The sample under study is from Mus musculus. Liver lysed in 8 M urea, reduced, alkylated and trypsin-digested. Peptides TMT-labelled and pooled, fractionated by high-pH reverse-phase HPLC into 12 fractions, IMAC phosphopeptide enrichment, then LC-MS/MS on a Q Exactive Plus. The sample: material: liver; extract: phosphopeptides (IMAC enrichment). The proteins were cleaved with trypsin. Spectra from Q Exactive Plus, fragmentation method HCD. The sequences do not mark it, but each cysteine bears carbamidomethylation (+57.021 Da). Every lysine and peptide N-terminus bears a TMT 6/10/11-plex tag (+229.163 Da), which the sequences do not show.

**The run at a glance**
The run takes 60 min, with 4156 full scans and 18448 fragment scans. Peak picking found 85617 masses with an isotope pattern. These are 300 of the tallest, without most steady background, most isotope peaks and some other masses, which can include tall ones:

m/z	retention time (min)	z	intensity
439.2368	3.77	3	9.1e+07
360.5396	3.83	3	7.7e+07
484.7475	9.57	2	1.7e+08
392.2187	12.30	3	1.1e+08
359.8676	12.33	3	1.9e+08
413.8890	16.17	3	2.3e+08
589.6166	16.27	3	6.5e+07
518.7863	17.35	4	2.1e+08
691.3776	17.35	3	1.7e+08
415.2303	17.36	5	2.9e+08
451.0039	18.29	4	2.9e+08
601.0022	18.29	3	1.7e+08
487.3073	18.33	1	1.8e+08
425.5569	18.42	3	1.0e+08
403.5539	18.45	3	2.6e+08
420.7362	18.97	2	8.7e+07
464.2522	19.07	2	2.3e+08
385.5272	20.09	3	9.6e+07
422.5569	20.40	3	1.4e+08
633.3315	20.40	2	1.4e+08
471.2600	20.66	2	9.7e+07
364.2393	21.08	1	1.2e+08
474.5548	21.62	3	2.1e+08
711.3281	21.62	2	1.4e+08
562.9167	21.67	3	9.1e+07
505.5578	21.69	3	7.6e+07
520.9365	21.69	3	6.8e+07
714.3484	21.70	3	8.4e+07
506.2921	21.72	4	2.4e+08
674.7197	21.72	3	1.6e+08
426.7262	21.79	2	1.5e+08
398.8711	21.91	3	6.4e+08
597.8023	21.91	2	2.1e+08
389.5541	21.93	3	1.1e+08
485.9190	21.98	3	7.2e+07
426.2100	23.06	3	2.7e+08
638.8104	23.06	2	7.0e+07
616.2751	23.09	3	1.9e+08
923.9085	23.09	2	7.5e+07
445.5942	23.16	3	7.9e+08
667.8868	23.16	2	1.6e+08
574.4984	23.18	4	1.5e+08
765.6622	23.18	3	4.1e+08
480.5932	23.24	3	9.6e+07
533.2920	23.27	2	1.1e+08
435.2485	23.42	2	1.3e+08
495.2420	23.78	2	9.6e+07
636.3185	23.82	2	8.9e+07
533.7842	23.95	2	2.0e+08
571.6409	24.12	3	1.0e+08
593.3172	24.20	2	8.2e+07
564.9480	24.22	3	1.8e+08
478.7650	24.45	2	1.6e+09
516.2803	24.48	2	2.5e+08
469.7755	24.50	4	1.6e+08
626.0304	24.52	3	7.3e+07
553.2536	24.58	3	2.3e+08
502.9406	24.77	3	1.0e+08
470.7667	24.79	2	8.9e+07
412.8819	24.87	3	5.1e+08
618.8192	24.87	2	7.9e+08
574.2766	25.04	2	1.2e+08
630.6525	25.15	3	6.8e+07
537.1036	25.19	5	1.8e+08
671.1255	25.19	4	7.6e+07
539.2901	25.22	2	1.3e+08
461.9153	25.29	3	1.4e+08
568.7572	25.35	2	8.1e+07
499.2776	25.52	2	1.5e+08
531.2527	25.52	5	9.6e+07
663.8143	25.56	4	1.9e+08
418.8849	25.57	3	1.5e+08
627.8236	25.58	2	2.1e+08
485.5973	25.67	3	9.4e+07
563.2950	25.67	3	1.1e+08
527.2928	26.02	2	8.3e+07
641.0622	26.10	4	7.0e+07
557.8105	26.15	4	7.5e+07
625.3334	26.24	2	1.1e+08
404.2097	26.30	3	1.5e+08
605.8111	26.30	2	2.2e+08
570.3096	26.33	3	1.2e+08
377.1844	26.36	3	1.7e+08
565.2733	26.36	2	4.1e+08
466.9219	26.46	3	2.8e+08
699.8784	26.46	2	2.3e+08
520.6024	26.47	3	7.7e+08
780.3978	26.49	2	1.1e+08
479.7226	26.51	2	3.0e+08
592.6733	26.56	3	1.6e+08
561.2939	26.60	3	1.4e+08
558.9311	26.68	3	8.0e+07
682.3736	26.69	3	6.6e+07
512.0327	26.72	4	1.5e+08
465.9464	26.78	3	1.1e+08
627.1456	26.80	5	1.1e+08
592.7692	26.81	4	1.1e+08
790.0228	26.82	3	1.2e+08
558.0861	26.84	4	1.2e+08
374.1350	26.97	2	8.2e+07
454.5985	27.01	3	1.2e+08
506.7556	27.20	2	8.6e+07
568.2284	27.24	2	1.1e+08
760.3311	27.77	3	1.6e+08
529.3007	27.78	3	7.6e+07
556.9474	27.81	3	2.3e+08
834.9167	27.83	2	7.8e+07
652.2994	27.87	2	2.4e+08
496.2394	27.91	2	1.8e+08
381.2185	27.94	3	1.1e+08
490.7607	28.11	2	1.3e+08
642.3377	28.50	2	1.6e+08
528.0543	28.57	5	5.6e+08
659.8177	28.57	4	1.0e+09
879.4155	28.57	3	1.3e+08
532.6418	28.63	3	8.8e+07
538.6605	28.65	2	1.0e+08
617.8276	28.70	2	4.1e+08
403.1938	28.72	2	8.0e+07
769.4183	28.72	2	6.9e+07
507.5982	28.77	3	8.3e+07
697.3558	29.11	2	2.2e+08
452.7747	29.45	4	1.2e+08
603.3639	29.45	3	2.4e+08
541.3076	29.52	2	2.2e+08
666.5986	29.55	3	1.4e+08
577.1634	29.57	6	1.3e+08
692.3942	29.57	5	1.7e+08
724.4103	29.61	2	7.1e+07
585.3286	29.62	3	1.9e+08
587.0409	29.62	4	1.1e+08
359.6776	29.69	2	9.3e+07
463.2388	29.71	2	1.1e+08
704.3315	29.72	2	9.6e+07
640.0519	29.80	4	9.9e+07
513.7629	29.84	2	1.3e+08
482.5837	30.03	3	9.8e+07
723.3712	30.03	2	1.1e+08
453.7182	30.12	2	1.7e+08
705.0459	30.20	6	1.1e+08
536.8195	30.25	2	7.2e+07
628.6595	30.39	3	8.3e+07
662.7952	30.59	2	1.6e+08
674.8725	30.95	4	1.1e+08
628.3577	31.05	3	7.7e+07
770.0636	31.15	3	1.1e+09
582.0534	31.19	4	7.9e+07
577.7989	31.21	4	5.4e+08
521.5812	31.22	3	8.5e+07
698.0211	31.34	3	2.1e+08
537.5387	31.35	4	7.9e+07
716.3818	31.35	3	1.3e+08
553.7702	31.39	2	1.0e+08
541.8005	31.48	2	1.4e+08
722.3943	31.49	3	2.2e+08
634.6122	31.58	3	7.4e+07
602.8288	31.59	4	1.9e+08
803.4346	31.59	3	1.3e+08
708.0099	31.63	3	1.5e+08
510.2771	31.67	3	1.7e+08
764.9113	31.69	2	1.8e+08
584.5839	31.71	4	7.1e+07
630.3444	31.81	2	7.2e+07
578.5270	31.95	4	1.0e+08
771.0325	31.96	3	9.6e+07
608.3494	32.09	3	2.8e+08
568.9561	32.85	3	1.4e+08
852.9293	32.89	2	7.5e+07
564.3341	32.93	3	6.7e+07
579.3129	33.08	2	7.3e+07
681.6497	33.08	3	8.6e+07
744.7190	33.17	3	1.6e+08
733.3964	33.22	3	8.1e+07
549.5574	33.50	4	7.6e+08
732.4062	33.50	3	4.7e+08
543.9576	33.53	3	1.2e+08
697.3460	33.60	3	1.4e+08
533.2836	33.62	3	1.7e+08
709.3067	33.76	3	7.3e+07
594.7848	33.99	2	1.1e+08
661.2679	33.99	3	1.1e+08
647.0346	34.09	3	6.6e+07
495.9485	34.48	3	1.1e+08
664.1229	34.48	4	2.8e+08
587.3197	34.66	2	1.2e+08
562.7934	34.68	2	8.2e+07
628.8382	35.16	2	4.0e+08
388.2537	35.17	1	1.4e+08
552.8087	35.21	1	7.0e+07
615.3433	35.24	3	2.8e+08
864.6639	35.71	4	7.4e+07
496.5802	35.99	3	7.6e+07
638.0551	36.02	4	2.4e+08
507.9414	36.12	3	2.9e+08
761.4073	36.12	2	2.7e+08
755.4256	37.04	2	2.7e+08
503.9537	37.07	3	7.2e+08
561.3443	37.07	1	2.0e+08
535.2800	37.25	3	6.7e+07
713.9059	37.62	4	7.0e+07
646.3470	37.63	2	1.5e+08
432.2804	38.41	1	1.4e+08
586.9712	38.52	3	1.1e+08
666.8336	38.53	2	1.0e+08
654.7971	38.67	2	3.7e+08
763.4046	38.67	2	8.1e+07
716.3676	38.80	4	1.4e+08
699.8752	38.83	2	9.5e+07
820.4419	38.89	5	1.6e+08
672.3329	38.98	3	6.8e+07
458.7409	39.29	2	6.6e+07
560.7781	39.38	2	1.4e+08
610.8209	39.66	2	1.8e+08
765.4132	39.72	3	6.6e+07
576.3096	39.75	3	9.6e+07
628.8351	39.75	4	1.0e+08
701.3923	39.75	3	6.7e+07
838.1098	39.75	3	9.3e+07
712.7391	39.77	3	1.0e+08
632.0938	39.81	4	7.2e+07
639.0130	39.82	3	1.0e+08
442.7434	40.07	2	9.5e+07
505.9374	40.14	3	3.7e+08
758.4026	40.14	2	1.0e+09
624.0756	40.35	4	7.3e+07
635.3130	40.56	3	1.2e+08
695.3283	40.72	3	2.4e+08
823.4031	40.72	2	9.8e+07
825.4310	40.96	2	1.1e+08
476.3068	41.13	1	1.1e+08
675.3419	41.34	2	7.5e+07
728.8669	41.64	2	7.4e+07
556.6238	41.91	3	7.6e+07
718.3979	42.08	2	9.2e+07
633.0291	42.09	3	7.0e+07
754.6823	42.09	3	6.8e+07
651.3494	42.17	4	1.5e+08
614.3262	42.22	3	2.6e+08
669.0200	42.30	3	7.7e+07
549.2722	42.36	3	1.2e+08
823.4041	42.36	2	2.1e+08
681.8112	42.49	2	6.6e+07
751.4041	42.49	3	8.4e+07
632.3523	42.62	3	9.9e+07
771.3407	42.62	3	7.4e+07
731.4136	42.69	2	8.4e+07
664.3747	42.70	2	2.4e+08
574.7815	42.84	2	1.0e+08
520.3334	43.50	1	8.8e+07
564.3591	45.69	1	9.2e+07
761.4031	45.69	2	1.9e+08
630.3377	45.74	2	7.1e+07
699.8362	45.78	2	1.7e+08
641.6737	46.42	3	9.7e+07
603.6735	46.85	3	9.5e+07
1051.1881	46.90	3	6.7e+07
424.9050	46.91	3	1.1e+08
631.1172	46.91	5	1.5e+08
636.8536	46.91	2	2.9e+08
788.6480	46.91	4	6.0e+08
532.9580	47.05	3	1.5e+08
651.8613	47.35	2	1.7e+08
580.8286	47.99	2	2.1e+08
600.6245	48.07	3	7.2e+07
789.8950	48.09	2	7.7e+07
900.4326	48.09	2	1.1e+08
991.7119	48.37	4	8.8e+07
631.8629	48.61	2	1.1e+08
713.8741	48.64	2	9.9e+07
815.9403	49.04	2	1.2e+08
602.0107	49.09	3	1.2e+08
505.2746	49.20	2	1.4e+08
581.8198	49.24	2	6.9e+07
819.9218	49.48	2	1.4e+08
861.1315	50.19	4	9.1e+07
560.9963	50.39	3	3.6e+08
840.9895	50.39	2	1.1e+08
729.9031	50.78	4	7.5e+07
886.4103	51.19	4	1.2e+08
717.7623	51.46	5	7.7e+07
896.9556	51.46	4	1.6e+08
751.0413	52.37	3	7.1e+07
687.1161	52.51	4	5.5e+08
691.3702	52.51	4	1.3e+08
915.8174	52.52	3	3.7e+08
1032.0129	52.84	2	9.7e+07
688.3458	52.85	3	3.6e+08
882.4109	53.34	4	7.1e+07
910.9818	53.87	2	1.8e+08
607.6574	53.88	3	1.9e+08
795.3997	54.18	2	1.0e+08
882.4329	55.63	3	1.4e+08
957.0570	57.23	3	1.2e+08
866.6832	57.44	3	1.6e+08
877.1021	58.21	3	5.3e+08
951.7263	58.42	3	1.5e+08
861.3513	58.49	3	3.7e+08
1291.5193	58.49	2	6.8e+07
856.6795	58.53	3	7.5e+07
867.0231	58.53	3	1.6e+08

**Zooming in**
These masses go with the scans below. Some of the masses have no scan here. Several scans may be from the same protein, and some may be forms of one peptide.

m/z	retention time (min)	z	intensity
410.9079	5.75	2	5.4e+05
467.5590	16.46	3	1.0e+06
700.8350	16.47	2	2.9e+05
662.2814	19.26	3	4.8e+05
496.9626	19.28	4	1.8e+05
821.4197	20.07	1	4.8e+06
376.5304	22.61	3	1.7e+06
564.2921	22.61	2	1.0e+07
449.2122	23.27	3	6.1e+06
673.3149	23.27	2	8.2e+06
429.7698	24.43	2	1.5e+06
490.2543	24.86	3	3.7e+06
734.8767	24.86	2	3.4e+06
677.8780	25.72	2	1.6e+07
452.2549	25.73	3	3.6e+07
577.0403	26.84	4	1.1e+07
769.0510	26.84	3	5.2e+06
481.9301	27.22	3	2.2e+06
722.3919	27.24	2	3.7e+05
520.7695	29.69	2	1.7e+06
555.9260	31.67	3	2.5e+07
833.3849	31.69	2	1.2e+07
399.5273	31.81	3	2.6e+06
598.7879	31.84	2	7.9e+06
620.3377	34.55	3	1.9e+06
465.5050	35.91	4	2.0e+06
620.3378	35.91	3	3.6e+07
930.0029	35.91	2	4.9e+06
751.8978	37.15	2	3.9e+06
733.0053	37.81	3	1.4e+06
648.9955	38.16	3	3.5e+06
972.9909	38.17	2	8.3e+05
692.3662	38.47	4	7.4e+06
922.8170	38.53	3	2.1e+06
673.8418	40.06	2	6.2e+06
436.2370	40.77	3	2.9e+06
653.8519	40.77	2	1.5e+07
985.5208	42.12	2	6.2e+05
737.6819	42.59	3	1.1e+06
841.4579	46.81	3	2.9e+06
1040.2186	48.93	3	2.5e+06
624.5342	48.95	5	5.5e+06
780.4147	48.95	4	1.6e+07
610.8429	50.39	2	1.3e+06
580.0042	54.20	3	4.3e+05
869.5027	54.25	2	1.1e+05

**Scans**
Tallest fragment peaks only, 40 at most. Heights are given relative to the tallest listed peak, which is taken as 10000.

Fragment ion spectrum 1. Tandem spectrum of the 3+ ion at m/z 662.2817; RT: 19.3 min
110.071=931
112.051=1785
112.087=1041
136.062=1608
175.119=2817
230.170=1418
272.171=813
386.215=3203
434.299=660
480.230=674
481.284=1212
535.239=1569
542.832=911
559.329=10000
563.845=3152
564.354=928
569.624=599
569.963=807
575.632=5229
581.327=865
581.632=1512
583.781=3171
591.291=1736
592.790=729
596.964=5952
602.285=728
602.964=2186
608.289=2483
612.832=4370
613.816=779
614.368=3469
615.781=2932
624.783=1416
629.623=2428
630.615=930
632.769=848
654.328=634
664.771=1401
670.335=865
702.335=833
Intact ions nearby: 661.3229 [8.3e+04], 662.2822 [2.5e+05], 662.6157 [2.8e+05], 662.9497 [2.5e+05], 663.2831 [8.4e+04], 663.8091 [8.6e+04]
Peptide: ITDHRHM[+15.9949]S[+79.9663]ES[+79.9663]PNR - 90%
Ions assigned: y1 175.119, y3 386.215, b3 559.329, y10-H3PO4++ 664.771, parent-H3PO4+++ 629.623, H immonium 110.071, R-NH3 immonium 112.087, whole tag 230.170

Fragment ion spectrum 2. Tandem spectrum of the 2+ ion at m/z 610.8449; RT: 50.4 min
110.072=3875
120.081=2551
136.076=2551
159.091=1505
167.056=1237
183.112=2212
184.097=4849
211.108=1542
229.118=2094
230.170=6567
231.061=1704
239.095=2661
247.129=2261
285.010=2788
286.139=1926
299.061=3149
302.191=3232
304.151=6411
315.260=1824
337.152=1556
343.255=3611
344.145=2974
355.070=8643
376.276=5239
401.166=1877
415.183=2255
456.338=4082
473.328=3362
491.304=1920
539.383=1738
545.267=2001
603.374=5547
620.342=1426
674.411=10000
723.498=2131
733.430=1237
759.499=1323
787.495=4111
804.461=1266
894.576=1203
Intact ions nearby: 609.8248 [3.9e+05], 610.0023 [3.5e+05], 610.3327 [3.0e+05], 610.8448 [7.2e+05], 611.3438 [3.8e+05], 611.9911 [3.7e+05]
Peptide: unassigned

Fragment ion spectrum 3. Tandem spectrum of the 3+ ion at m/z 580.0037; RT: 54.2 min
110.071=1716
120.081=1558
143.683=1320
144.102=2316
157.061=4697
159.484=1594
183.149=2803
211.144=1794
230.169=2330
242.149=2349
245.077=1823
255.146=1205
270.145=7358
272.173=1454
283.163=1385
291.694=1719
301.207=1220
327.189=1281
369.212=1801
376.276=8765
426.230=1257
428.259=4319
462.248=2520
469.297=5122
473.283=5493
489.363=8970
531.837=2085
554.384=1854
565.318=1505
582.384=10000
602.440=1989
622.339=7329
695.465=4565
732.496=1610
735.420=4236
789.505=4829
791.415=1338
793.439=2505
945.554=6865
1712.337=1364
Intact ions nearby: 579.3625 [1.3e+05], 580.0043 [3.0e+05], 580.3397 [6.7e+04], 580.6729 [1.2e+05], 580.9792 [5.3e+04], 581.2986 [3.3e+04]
Peptide: AVS[+79.9663]ILPLLGHGVPR - 99%
Ions assigned: y2 272.173, y4 428.259, y5 565.318, y5++ 283.163, y6 622.339, y7 735.420, y9 945.554, y9++ 473.283, b1 301.207, b5 793.439, y2-NH3 255.146, b3-H3PO4 469.297, b4-H3PO4 582.384, b5-H3PO4 695.465, int. LP-CO 183.149, int. LP 211.144, H immonium 110.071, whole tag 230.169

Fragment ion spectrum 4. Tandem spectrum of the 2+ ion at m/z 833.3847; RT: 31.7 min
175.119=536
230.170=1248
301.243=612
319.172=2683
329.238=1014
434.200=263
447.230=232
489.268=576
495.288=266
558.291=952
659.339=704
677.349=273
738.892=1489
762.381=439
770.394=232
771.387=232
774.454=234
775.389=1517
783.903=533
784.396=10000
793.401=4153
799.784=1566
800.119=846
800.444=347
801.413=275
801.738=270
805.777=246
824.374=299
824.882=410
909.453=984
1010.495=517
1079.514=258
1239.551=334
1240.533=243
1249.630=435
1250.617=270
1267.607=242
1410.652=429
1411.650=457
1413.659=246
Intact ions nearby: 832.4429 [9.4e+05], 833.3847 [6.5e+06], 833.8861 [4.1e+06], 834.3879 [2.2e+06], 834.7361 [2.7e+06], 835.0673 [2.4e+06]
Peptide: VCS[+79.9663]TPHIQDGSR - 98%
Ions assigned: y1 175.119, y3 319.172, y4 434.200, y8 909.453, y9 1010.495, b1 329.238, b2 489.268, y10-H3PO4 1079.514, y11-H3PO4 1239.551, b3-H3PO4 558.291, b4-H3PO4 659.339, b6-H3PO4++ 447.230, b9-H3PO4 1249.630, a1 301.243, parent-H3PO4++ 784.396, parent-H2O++ 824.374, parent-NH3++ 824.882, whole tag 230.170

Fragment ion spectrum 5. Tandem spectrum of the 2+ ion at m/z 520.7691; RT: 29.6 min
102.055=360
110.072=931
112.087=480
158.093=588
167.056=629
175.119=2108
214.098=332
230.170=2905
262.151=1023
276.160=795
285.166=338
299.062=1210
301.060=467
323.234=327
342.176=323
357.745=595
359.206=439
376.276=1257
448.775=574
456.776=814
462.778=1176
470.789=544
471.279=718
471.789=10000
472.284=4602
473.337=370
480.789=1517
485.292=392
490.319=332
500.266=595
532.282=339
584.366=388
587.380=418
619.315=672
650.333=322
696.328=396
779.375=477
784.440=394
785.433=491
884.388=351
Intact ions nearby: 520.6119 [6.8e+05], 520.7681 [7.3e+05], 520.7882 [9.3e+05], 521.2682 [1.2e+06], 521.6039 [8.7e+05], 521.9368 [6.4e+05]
Peptide: DFASESR - 50%
Ions assigned: y1 175.119, y2 262.151, y6 696.328, b4 650.333, b5 779.375, y1-NH3 158.093, E immonium 102.055, R-NH3 immonium 112.087, whole tag 230.170

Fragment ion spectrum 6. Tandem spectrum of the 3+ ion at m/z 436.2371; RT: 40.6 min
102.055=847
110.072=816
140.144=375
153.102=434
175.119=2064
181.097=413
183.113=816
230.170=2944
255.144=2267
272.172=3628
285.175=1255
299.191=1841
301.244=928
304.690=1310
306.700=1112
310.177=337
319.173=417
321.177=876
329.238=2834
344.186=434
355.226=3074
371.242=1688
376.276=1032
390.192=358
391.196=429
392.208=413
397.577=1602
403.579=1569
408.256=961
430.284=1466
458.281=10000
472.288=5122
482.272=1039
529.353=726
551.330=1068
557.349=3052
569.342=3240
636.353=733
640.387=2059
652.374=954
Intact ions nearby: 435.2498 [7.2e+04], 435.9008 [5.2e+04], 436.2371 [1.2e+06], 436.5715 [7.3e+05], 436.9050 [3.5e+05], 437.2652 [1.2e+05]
Peptide: VEVT[+79.9663]PTVPR - 99%
Ions assigned: y1 175.119, y2 272.172, y3 371.242, y4 472.288, y5 569.342, y5++ 285.175, b1 329.238, b2 458.281, b3 557.349, y2-NH3 255.144, y5-H2O 551.330, y6-H3PO4 652.374, b4-H3PO4 640.387, a1 301.244, a2 430.284, a3 529.353, parent-H3PO4+++ 403.579, E immonium 102.055, whole tag 230.170

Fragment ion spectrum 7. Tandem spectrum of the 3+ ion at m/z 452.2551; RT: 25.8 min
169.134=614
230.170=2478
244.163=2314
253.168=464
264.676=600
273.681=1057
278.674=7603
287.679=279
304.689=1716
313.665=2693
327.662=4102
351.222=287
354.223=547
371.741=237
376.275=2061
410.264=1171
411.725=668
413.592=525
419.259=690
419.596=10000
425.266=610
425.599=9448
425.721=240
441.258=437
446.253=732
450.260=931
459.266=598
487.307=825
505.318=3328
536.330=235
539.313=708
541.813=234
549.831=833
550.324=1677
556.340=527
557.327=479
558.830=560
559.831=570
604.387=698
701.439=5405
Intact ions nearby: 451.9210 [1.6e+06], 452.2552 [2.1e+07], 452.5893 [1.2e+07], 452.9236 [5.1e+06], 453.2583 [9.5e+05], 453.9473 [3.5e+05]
Peptide: TRS[+79.9663]PVEK - 98%
Ions assigned: y1 376.275, y2 505.318, y3 604.387, y4 701.439, y4++ 351.222, b2++ 244.163, b3++ 327.662, b5++ 425.721, y2-H2O 487.307, b3-H3PO4 556.340, b3-H3PO4++ 278.674, b6-H3PO4++ 441.258, parent-H3PO4+++ 419.596, parent-H2O+++ 446.253, whole tag 230.170

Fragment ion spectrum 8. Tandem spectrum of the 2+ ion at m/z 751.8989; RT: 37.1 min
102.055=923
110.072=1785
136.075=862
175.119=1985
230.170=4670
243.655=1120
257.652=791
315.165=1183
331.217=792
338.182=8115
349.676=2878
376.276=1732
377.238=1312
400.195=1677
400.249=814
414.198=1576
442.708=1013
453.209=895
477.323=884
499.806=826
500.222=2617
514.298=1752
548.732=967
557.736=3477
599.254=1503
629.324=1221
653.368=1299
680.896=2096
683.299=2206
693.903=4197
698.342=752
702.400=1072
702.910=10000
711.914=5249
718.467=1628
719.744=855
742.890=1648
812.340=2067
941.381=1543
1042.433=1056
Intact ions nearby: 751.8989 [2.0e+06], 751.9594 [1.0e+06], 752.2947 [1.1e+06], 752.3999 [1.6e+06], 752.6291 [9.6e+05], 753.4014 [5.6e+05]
Peptide: TS[+79.9663]ATDLQTK - 70%; alternatively TSAT[+79.9663]DLQTK - 25%
Ions assigned (first sequence): y1 376.276, y2 477.323, y4 718.467, b1 331.217, parent-H3PO4++ 702.910, parent-H2O++ 742.890, whole tag 230.170

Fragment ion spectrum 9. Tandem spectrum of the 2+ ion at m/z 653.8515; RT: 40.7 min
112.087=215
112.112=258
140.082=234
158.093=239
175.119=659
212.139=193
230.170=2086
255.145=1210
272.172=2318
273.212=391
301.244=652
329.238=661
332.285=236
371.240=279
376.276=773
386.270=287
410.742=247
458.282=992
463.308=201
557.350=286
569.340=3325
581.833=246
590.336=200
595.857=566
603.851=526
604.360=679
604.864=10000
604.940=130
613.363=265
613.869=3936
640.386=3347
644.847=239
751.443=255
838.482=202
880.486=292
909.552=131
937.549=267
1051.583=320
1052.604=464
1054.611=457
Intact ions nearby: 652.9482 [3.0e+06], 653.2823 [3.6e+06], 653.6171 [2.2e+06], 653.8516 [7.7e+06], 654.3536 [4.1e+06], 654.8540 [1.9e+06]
The same neutral mass as scan 6, at another charge and at about the same time. Recurring here: scan 6's b1, b2, b3, y1, y2, y3 and y5.
Peptide: VEVT[+79.9663]PTVPR - 99%
Ions assigned: y1 175.119, y2 272.172, y3 371.240, y5 569.340, b1 329.238, b2 458.282, b3 557.350, y1-NH3 158.093, y2-NH3 255.145, y7-H3PO4 751.443, y8-H3PO4 880.486, b4-H3PO4 640.386, b6-H3PO4 838.482, b7-H3PO4 937.549, a1 301.244, parent-H3PO4++ 604.864, parent-H2O++ 644.847, R-NH3 immonium 112.087, whole tag 230.170

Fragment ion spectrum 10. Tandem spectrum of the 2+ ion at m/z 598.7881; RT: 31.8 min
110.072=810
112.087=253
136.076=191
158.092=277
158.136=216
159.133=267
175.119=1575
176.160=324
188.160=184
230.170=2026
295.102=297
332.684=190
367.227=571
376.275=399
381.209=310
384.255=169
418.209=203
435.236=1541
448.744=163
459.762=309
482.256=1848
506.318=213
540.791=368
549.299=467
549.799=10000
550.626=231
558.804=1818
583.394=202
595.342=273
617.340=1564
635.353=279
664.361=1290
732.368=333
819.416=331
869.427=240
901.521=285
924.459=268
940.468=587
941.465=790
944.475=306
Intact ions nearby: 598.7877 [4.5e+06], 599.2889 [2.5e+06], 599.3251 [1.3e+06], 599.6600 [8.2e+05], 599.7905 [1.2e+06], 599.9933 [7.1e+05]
Peptide: HDLS[+79.9663]PYR - 99%
Ions assigned: y1 175.119, y3 435.236, b1 367.227, b2 482.256, b3 595.342, y1-NH3 158.092, y3-NH3 418.209, y5-H3PO4 617.340, y6-H3PO4 732.368, b4-H3PO4 664.361, b4-H3PO4++ 332.684, b5-H3PO4++ 381.209, parent-H3PO4++ 549.799, H immonium 110.072, R-NH3 immonium 112.087, Y immonium 136.076, whole tag 230.170

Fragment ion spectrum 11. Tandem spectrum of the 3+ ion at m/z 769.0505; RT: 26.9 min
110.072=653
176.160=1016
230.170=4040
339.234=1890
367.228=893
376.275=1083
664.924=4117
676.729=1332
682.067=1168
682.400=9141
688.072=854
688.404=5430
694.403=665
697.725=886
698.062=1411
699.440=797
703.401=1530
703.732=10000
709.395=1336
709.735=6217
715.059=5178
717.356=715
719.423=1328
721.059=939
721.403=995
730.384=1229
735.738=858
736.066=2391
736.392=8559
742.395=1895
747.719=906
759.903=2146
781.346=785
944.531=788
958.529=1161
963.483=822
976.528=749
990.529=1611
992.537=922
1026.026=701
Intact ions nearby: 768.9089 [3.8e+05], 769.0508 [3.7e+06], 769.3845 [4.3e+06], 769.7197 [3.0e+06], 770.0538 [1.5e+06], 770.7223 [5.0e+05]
Peptide: HM[+15.9949]S[+79.9663]ES[+79.9663]PNRKVEK - 90%
Ions assigned: y1 376.275, y7++ 664.924, b1 367.228, y8-H3PO4++ 699.440, a1 339.234, parent-H3PO4+++ 736.392, parent-CH4SO+++ 747.719, H immonium 110.072, whole tag 230.170

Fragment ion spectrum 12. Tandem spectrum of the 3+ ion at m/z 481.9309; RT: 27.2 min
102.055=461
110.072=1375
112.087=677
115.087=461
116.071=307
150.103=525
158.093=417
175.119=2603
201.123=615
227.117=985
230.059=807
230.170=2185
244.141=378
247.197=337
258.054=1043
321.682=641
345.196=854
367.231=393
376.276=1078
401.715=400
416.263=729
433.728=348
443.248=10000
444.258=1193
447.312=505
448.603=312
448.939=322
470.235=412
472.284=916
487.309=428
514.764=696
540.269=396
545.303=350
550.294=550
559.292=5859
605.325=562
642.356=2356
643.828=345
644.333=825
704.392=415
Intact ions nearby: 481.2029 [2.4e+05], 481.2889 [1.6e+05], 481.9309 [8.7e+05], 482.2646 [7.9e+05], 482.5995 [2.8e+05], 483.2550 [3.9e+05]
Peptide: DVDSRPEIQR - 99%
Ions assigned: y1 175.119, y3 416.263, y4 545.303, y5 642.356, y5++ 321.682, y7++ 443.248, y9++ 550.294, b1 345.196, b3 559.292, b5++ 401.715, b7++ 514.764, y1-NH3 158.093, int. SR 244.141, int. SRPE 470.235, E immonium 102.055, R-NH3 immonium 112.087, whole tag 230.170

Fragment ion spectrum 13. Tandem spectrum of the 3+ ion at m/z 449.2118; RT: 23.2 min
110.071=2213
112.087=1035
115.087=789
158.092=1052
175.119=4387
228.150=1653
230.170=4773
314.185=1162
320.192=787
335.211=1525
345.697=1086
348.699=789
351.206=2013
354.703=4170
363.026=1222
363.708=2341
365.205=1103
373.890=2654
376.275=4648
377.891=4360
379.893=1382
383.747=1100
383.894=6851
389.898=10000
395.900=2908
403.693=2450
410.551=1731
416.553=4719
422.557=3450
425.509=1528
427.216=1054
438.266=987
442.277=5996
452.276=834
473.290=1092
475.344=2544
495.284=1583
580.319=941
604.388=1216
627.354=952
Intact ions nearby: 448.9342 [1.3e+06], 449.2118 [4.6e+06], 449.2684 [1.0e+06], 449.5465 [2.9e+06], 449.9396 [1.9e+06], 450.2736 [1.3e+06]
Peptide: S[+79.9663]RPSS[+79.9663]PAVR - 95%
Ions assigned: y1 175.119, y4 442.277, y1-NH3 158.092, b2-H3PO4++ 228.150, b4-H3PO4++ 320.192, b5-H3PO4++ 403.693, parent-H3PO4+++ 416.553, R-NH3 immonium 112.087, whole tag 230.170

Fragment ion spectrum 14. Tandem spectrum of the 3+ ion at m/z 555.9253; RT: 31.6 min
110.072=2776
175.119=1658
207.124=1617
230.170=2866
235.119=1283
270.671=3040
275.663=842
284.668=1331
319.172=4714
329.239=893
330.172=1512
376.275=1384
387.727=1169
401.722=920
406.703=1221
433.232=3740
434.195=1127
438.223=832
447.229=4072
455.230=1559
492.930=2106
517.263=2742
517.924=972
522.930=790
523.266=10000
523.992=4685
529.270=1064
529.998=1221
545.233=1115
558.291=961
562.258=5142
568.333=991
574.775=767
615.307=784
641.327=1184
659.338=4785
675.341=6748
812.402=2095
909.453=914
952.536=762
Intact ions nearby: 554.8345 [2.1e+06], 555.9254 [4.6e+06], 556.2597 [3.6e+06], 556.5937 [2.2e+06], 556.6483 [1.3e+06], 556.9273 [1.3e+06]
The same neutral mass as scan 4, in a different charge state and at about the same time. The peaks in common include that scan's b1, y1, y3, y4 and y8.
Peptide: VCS[+79.9663]TPHIQDGSR - 80%; alternatively VCST[+79.9663]PHIQDGSR - 15%
Ions assigned (first sequence): y1 175.119, y3 319.172, y4 434.195, y5 562.258, y6 675.341, y7 812.402, y7++ 406.703, y8 909.453, y8++ 455.230, b1 329.239, y5-NH3 545.233, b3-H3PO4 558.291, b4-H3PO4 659.338, b6-H3PO4++ 447.229, parent-H3PO4+++ 523.266, int. PH-CO 207.124, int. PH 235.119, H immonium 110.072, whole tag 230.170

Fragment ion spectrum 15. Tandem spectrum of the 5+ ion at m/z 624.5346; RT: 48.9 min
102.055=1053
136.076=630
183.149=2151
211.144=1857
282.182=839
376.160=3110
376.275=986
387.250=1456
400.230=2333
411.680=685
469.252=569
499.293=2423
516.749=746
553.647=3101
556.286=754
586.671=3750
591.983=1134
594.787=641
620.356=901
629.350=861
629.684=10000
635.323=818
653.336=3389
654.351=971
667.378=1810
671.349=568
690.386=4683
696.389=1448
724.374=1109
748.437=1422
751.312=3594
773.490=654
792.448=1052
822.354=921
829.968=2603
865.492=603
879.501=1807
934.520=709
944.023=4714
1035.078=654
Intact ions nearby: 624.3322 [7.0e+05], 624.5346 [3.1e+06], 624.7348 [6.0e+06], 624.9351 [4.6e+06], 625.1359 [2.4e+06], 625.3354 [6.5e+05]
Peptide: KADGPRPSLDYVELSPLAPSS[+79.9663]PQR - 95%
Ions assigned: y3 400.230, y6 751.312, y6++ 376.160, y7 822.354, y7++ 411.680, y9++ 516.749, b3 773.490, b3++ 387.250, b10++ 748.437, b10+++ 499.293, b11++ 829.968, b11+++ 553.647, b12++ 879.501, b12+++ 586.671, b13++ 944.023, b13+++ 629.684, b14+++ 667.378, b15+++ 696.389, y4-H3PO4 469.252, y5-H3PO4 556.286, y6-H3PO4 653.336, y7-H3PO4 724.374, b15-H2O++ 1035.078, int. PL-CO 183.149, int. PL 211.144, int. PLA 282.182, E immonium 102.055, Y immonium 136.076

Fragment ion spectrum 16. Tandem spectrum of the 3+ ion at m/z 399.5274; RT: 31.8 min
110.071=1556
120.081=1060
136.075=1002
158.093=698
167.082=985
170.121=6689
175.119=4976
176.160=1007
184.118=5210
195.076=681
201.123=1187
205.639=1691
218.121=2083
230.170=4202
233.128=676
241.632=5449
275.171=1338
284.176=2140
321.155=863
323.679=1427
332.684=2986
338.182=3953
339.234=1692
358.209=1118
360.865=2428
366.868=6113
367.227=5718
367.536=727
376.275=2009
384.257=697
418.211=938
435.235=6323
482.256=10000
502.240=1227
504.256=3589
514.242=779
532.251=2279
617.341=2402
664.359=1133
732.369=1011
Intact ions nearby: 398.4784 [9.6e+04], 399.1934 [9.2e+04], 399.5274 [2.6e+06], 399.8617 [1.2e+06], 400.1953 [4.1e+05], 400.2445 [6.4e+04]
Same neutral mass as scan 10, at another charge and at about the same time. Shared peaks include scan 10's b1, b2, y1 and y3.
Peptide: HDLS[+79.9663]PYR - 99%
Ions assigned: y1 175.119, y2 338.182, y3 435.235, y3++ 218.121, b1 367.227, b1++ 184.118, b2 482.256, b2++ 241.632, y1-NH3 158.093, y2-NH3 321.155, y3-NH3 418.211, y4-H3PO4 504.256, y5-H3PO4 617.341, y6-H3PO4 732.369, b4-H3PO4 664.359, b4-H3PO4++ 332.684, a1 339.234, parent-H3PO4+++ 366.868, H immonium 110.071, Y immonium 136.075, whole tag 230.170

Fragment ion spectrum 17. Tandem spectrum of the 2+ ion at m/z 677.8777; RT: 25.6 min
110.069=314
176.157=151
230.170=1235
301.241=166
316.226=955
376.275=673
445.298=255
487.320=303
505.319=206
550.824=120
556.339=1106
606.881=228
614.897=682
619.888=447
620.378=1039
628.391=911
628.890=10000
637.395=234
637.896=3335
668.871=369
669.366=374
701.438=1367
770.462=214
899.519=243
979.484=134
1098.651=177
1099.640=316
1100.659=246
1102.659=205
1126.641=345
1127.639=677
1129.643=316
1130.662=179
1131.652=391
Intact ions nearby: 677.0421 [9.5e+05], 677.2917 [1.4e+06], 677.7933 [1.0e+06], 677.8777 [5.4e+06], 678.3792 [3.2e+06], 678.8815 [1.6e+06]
Same neutral mass as scan 7, at another charge and at about the same time. Recurring here: that scan's y1, y2 and y4.
Peptide: TRS[+79.9663]PVEK - 95%
Ions assigned: y1 376.275, y2 505.319, y4 701.438, b2 487.320, b6 979.484, y5-H3PO4 770.462, b3-H3PO4 556.339, parent-H3PO4++ 628.890, parent-H2O++ 668.871, parent-NH3++ 669.366, whole tag 230.170

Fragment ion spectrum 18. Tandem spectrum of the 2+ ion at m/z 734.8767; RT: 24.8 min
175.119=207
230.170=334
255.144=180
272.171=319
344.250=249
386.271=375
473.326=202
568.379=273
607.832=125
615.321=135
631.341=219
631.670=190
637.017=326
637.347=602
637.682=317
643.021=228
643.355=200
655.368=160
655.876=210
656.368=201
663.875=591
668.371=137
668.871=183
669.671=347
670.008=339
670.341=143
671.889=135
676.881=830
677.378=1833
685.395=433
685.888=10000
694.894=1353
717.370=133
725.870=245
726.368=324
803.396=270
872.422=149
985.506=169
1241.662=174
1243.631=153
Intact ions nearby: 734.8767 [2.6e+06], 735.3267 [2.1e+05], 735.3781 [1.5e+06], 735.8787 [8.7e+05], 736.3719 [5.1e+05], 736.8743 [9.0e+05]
Peptide: RLS[+79.9663]STGGQTPR - 95%
Ions assigned: y1 175.119, y2 272.171, y6 615.321, y8 803.396, b1 386.271, y2-NH3 255.144, y9-H3PO4 872.422, y10-H3PO4 985.506, b3-H3PO4 568.379, parent-H3PO4++ 685.888, parent-H2O++ 725.870, parent-NH3++ 726.368, whole tag 230.170

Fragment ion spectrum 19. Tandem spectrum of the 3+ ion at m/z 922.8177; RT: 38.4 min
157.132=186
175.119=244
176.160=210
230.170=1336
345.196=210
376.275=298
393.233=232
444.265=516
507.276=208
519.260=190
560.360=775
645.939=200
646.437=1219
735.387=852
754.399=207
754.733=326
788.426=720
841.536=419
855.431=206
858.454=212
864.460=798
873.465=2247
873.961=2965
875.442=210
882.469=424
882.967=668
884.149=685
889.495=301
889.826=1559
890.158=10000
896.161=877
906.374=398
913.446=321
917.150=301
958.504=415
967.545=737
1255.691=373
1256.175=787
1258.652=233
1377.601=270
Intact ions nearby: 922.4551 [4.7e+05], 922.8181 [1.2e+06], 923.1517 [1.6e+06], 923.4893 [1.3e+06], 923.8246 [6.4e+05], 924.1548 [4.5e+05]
Peptide: YNLDAS[+79.9663]EEEDSNKKK - 90%
Ions assigned: y1 376.275, y5++ 646.437, b1 393.233, b2 507.276, b4 735.387, y11-H3PO4++ 967.545, b6-H3PO4 875.442, b10-H3PO4 1377.601, parent-H3PO4+++ 890.158, parent-NH3+++ 917.150, whole tag 230.170

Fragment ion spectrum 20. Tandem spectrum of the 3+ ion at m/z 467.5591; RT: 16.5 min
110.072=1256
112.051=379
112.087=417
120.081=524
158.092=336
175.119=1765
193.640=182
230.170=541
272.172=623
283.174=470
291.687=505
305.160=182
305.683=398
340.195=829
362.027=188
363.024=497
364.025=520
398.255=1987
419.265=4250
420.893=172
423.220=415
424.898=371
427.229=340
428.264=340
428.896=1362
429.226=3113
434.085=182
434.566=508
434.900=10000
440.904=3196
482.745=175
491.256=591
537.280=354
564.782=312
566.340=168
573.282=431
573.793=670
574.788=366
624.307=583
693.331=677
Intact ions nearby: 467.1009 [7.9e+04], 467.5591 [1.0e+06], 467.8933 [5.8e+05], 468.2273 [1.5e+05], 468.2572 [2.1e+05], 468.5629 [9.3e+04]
Peptide: RSHS[+79.9663]SSQFR - 95%
Ions assigned: y1 175.119, y4 537.280, y5 624.307, b1++ 193.640, b3++ 305.683, y1-NH3 158.092, y2-NH3 305.160, y6-H3PO4 693.331, b4-H3PO4++ 340.195, b6-H3PO4++ 427.229, b7-H3PO4++ 491.256, parent-H3PO4+++ 434.900, H immonium 110.072, R-NH3 immonium 112.087, F immonium 120.081, whole tag 230.170

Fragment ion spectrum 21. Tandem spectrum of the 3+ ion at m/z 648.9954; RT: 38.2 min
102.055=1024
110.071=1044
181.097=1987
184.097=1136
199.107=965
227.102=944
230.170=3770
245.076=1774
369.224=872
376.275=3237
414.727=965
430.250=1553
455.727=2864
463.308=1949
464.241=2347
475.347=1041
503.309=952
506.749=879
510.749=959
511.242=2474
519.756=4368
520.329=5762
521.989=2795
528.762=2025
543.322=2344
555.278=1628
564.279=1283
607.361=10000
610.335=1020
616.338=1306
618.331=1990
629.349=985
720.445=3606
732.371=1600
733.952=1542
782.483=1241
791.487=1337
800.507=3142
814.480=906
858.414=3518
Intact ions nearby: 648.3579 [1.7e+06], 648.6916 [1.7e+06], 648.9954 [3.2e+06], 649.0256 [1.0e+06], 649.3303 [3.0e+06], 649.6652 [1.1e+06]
Peptide: SSVDNGS[+79.9663]PTALSGSK - 98%
Ions assigned: y1 376.275, y2 463.308, y3 520.329, y4 607.361, y5 720.445, y6 791.487, b4 618.331, b5 732.371, b7-H3PO4 858.414, parent-H3PO4+++ 616.338, int. PT-H2O 181.097, int. PT 199.107, whole tag 230.170

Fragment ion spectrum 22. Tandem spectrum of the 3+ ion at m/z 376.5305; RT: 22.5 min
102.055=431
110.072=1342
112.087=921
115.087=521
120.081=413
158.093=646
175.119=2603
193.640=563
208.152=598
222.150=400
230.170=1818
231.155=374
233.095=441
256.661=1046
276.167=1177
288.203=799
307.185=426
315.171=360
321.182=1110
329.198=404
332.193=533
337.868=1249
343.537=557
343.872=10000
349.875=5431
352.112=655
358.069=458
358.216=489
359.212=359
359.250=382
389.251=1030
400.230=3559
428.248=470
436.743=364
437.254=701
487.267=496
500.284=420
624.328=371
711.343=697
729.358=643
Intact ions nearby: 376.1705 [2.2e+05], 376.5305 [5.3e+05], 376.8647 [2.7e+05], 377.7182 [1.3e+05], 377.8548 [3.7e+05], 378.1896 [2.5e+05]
Peptide: RGS[+79.9663]ELTR - 99%
Ions assigned: y1 175.119, y2 276.167, y3 389.251, b1++ 193.640, b2++ 222.150, y1-NH3 158.093, y4-H2O 500.284, b3-H3PO4++ 256.661, b4-H3PO4++ 321.182, b6-H3PO4++ 428.248, parent-H3PO4+++ 343.872, E immonium 102.055, R-NH3 immonium 112.087, whole tag 230.170

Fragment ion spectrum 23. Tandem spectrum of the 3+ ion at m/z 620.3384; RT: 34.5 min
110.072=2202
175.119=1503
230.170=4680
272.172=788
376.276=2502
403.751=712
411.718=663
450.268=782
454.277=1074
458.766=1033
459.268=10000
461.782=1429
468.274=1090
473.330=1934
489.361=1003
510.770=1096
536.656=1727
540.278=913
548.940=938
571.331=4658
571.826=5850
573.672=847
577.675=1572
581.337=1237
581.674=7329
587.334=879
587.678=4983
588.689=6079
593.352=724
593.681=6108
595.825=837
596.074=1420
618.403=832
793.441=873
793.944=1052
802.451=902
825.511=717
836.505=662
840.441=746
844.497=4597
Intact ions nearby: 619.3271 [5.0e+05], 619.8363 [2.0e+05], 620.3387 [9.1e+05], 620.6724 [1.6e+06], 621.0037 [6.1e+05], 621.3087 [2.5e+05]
Peptide: KCST[+79.9663]PEEIK - 75%; alternatively KCS[+79.9663]TPEEIK - 25%
Ions assigned (first sequence): y1 376.276, y2 489.361, y3 618.403, y5 844.497, b4-H3PO4++ 459.268, parent-H3PO4+++ 587.678, whole tag 230.170

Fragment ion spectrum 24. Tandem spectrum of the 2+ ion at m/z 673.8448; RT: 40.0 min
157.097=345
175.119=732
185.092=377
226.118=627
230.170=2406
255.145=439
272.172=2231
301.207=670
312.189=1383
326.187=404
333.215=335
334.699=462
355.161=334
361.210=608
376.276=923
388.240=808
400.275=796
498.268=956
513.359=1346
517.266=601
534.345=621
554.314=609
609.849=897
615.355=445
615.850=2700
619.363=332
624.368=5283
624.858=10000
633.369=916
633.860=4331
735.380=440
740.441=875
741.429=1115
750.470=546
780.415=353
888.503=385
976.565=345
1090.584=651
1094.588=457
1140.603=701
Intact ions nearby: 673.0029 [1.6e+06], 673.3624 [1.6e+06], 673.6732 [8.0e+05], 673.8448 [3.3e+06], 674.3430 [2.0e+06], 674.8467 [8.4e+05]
Peptide: MS[+79.9663]SLNEK - 50%; alternatively MSS[+79.9663]LNEK - 45%
Ions assigned (first sequence): y1 376.276, y3 619.363, b1 361.210, y6-H3PO4 888.503, b3-H3PO4 517.266, a1 333.215, parent-H3PO4++ 624.858, whole tag 230.170

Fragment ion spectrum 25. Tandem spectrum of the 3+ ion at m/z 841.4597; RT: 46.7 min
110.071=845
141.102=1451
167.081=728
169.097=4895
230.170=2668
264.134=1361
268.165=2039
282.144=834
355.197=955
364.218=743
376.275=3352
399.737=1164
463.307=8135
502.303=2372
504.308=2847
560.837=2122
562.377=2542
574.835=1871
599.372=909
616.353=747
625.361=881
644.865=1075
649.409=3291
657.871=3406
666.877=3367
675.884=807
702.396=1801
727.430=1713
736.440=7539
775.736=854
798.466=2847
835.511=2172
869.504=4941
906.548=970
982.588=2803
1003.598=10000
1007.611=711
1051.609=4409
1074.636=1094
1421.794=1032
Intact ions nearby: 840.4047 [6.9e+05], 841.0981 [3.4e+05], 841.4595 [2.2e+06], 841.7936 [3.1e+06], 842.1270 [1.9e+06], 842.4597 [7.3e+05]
Peptide: LQQQAALS[+79.9663]PTTAPAVSSVSK - 99%
Ions assigned: y1 376.275, y2 463.307, y3 562.377, y4 649.409, y5 736.440, y6 835.511, y7 906.548, y8 1003.598, y8++ 502.303, y9 1074.636, b3 599.372, b4 727.430, b5 798.466, b6 869.504, b7 982.588, b8-H3PO4 1051.609, b12-H3PO4 1421.794, int. AP-CO 141.102, int. AP 169.097, int. PAV 268.165, int. PAVS 355.197, whole tag 230.170

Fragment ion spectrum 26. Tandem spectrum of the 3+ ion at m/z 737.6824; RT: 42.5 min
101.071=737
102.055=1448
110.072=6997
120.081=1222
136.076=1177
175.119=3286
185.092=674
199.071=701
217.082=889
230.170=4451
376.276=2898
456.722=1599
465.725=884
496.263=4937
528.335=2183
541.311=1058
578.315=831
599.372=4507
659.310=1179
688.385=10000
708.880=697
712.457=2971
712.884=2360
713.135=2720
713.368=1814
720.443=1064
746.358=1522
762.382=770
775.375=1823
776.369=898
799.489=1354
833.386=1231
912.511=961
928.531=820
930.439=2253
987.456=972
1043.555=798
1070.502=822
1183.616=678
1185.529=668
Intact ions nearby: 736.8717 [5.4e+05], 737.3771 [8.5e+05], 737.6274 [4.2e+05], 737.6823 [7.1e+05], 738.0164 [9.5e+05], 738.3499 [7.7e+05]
Peptide: LANALSEDT[+79.9663]GPSSYPSHR - 99%
Ions assigned: y1 175.119, y4 496.263, y6 746.358, y7 833.386, y8 930.439, y8++ 465.725, y9 987.456, b3 528.335, b4 599.372, b5 712.457, b6 799.489, b7 928.531, b8 1043.555, y8-H2O++ 456.722, y10-H3PO4 1070.502, y11-H3PO4 1185.529, b10-H3PO4 1183.616, int. PS 185.092, int. SE-H2O 199.071, int. SE 217.082, E immonium 102.055, H immonium 110.072, Y immonium 136.076, whole tag 230.170

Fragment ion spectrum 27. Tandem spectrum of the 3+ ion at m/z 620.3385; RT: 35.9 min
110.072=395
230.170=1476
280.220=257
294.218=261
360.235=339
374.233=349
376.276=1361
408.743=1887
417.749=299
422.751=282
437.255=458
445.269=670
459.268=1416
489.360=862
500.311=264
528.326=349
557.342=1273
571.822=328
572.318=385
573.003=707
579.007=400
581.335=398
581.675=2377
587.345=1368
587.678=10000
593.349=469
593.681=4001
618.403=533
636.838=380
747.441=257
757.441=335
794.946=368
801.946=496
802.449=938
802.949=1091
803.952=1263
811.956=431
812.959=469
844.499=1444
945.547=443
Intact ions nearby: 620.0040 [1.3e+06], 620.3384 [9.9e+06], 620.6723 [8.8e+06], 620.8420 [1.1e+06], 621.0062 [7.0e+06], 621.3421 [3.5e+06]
Peptide: KCS[+79.9663]TPEEIK - 85%; alternatively KCST[+79.9663]PEEIK - 10%
Ions assigned (first sequence): y1 376.276, y2 489.360, y3 618.403, y4 747.441, y5 844.499, y5++ 422.751, y6 945.547, b1++ 294.218, b2++ 374.233, b3-H3PO4++ 408.743, b4-H3PO4++ 459.268, b6-H3PO4++ 572.318, b7-H3PO4++ 636.838, parent-H3PO4+++ 587.678, whole tag 230.170

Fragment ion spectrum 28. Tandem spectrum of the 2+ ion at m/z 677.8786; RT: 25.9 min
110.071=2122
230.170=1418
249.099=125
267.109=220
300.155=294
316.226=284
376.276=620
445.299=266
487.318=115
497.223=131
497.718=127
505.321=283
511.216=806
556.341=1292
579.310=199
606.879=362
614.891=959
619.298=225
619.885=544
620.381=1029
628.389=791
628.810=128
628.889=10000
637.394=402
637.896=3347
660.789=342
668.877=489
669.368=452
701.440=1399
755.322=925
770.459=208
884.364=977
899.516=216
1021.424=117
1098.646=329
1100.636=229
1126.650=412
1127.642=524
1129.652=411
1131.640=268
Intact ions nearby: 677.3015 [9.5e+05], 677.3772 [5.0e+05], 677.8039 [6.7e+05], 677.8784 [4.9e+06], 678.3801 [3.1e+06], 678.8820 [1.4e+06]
Same neutral mass as scan 7, at another charge and at about the same time. Recurring here: scan 7's y1, y2 and y4.
Peptide: TRS[+79.9663]PVEK - 95%
Ions assigned: y1 376.276, y2 505.321, y4 701.440, b2 487.318, y5-H3PO4 770.459, b3-H3PO4 556.341, parent-H3PO4++ 628.889, parent-H2O++ 668.877, parent-NH3++ 669.368, whole tag 230.170

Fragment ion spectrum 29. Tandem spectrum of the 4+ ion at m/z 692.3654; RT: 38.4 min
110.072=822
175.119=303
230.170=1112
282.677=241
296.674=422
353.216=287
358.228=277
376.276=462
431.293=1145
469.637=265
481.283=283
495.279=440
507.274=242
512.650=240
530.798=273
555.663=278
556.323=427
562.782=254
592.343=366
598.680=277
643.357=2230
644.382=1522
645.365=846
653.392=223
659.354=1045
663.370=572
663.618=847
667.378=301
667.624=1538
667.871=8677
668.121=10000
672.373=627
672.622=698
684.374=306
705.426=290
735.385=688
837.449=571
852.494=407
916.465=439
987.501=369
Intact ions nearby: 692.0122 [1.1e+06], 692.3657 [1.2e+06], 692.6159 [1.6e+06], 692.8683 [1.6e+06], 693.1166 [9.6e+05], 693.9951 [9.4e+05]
Same neutral mass as scan 19, at another charge and at about the same time. Shared peaks include that scan's b2, b4 and y1.
Peptide: YNLDAS[+79.9663]EEEDSNKKK - 50%; alternatively YNLDASEEEDS[+79.9663]NKKK - 50%
Ions assigned (first sequence): y1 376.276, y5+++ 431.293, y6+++ 469.637, y7+++ 512.650, y8+++ 555.663, y9+++ 598.680, b2 507.274, b4 735.385, parent-H3PO4++++ 667.871, whole tag 230.170, parent-H3PO4++++ iso1 668.121

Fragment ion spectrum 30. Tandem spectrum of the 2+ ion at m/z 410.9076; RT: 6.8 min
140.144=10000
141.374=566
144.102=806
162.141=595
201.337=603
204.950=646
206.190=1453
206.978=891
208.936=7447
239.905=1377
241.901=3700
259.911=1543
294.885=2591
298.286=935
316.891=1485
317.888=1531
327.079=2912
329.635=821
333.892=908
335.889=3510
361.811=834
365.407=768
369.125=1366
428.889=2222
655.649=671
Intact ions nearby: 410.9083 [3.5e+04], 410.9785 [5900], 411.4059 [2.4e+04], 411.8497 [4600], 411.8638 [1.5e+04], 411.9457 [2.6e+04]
Peptide: unidentified

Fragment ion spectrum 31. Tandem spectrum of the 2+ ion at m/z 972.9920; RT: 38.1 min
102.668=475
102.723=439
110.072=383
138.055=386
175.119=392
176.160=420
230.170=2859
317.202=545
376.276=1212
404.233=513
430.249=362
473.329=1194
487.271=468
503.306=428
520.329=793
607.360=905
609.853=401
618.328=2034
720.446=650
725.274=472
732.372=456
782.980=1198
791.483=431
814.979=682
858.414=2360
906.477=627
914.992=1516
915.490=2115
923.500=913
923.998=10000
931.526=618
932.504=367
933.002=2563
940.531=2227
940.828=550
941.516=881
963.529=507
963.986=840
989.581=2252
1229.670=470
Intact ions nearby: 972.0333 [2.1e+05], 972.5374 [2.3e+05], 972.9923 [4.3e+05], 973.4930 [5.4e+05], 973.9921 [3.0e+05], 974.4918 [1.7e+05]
The same neutral mass as scan 21, in a different charge state and at about the same time. Shared peaks include that scan's b4, b5, y1, y3, y4, y5 and y6.
Peptide: SSVDNGS[+79.9663]PTALSGSK - 99%
Ions assigned: y1 376.276, y3 520.329, y4 607.360, y5 720.446, y6 791.483, y8 989.581, b1 317.202, b2 404.233, b3 503.306, b4 618.328, b5 732.372, y11-H3PO4 1229.670, b7-H3PO4 858.414, parent-H3PO4++ 923.998, parent-H2O++ 963.986, whole tag 230.170

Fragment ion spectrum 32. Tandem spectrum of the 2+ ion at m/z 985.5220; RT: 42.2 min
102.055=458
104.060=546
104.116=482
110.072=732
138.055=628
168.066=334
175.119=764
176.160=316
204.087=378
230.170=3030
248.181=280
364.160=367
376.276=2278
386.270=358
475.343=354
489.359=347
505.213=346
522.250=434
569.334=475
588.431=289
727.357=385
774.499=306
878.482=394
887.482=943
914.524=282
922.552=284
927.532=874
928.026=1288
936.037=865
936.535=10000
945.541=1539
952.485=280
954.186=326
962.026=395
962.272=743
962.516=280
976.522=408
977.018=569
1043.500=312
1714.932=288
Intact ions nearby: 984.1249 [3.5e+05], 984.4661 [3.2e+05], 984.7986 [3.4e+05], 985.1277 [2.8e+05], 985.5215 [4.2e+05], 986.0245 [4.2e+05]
Peptide: RNS[+79.9663]LTGEEGELVK - 80%; alternatively RNSLT[+79.9663]GEEGELVK - 20%
Ions assigned (first sequence): y1 376.276, y2 475.343, y3 588.431, y5 774.499, b1 386.270, y11-NH3++ 727.357, b3-H3PO4 569.334, parent-H3PO4++ 936.535, parent-H2O++ 976.522, parent-NH3++ 977.018, E immonium 102.055, whole tag 230.170

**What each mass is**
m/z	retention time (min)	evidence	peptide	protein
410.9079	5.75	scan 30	unknown	-
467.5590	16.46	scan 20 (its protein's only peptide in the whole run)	RSHS[+79.9663]SSQFR	Ppp2r5b (rests on one peptide)
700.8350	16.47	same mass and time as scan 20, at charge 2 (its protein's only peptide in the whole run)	RSHS[+79.9663]SSQFR	Ppp2r5b (rests on one peptide)
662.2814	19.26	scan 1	ITDHRHM[+15.9949]S[+79.9663]ES[+79.9663]PNR	Ppig
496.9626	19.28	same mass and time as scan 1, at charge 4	ITDHRHM[+15.9949]S[+79.9663]ES[+79.9663]PNR	Ppig
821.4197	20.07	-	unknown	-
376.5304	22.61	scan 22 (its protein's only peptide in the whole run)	RGS[+79.9663]ELTR	Dennd2a (rests on one peptide)
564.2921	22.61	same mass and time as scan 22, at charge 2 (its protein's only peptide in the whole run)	RGS[+79.9663]ELTR	Dennd2a (rests on one peptide)
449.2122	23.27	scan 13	S[+79.9663]RPSS[+79.9663]PAVR	Zranb2
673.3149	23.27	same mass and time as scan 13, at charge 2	S[+79.9663]RPSS[+79.9663]PAVR	Zranb2
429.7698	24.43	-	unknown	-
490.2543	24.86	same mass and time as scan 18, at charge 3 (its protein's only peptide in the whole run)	RLS[+79.9663]STGGQTPR	Iws1 (rests on one peptide)
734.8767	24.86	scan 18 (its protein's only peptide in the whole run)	RLS[+79.9663]STGGQTPR	Iws1 (rests on one peptide)
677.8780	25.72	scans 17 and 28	TRS[+79.9663]PVEK	Ppig
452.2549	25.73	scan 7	TRS[+79.9663]PVEK	Ppig
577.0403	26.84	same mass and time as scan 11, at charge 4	HM[+15.9949]S[+79.9663]ES[+79.9663]PNRKVEK	Ppig
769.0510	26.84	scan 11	HM[+15.9949]S[+79.9663]ES[+79.9663]PNRKVEK	Ppig
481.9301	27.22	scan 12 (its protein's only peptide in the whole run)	DVDSRPEIQR	Cmtm4 (rests on one peptide)
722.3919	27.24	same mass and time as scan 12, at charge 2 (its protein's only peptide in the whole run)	DVDSRPEIQR	Cmtm4 (rests on one peptide)
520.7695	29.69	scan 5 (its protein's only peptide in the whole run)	DFASESR (uncertain)	Trap1, if the peptide is right (rests on one peptide)
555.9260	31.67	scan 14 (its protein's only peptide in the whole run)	VCS[+79.9663]TPHIQDGSR (site uncertain)	Arhgap6 (rests on one peptide)
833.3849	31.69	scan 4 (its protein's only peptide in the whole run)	VCS[+79.9663]TPHIQDGSR	Arhgap6 (rests on one peptide)
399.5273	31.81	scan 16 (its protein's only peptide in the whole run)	HDLS[+79.9663]PYR	Ccar2 (rests on one peptide)
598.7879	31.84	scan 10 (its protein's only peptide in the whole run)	HDLS[+79.9663]PYR	Ccar2 (rests on one peptide)
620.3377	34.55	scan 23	KCST[+79.9663]PEEIK (site uncertain)	Dstn
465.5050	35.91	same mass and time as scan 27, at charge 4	KCS[+79.9663]TPEEIK (site uncertain)	Dstn
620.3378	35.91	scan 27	KCS[+79.9663]TPEEIK (site uncertain)	Dstn
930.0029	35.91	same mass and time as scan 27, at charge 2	KCS[+79.9663]TPEEIK (site uncertain)	Dstn
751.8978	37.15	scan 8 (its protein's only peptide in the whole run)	TS[+79.9663]ATDLQTK (site uncertain)	Bpnt1 (rests on one peptide)
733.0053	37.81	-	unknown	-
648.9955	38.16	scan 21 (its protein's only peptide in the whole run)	SSVDNGS[+79.9663]PTALSGSK	Arhgap24 (rests on one peptide)
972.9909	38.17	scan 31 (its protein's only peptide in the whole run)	SSVDNGS[+79.9663]PTALSGSK	Arhgap24 (rests on one peptide)
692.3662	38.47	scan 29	YNLDAS[+79.9663]EEEDSNKKK (site uncertain)	Zranb2
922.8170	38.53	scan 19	YNLDAS[+79.9663]EEEDSNKKK	Zranb2
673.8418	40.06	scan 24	MS[+79.9663]SLNEK (site uncertain)	Cmklr1
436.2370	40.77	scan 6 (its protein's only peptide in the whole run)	VEVT[+79.9663]PTVPR	Hycc2 (rests on one peptide)
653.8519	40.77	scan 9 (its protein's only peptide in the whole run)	VEVT[+79.9663]PTVPR	Hycc2 (rests on one peptide)
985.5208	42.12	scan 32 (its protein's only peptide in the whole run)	RNS[+79.9663]LTGEEGELVK (site uncertain)	Sgpp1 (rests on one peptide)
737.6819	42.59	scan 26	LANALSEDT[+79.9663]GPSSYPSHR	Cmklr1
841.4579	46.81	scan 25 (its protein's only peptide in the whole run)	LQQQAALS[+79.9663]PTTAPAVSSVSK	Gatad2b (rests on one peptide)
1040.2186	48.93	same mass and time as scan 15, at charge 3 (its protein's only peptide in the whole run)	KADGPRPSLDYVELSPLAPSS[+79.9663]PQR	Triobp (rests on one peptide)
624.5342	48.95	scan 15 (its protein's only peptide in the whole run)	KADGPRPSLDYVELSPLAPSS[+79.9663]PQR	Triobp (rests on one peptide)
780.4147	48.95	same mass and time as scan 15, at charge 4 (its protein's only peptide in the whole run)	KADGPRPSLDYVELSPLAPSS[+79.9663]PQR	Triobp (rests on one peptide)
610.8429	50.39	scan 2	unknown	-
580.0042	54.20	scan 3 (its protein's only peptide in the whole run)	AVS[+79.9663]ILPLLGHGVPR	Wbp11 (rests on one peptide)
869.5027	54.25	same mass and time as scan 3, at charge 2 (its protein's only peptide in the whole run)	AVS[+79.9663]ILPLLGHGVPR	Wbp11 (rests on one peptide)

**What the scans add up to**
- Scans 1, 7, 11, 17 and 28: 3 peptides of Peptidyl-prolyl cis-trans isomerase G (Ppig, A2AR02). These scans cover residues 404-420 and 712-718 of its 752 residues.
- Scans 13, 19 and 29: 2 peptides of Zinc finger Ran-binding domain-containing protein 2 (Zranb2, Q9R020). These scans cover residues 183-197 and 290-298 of its 330 residues.
- Scans 24 and 26: 2 peptides of Chemerin-like receptor 1 (Cmklr1, P97468). These scans cover residues 332-349 and 354-360 of its 371 residues.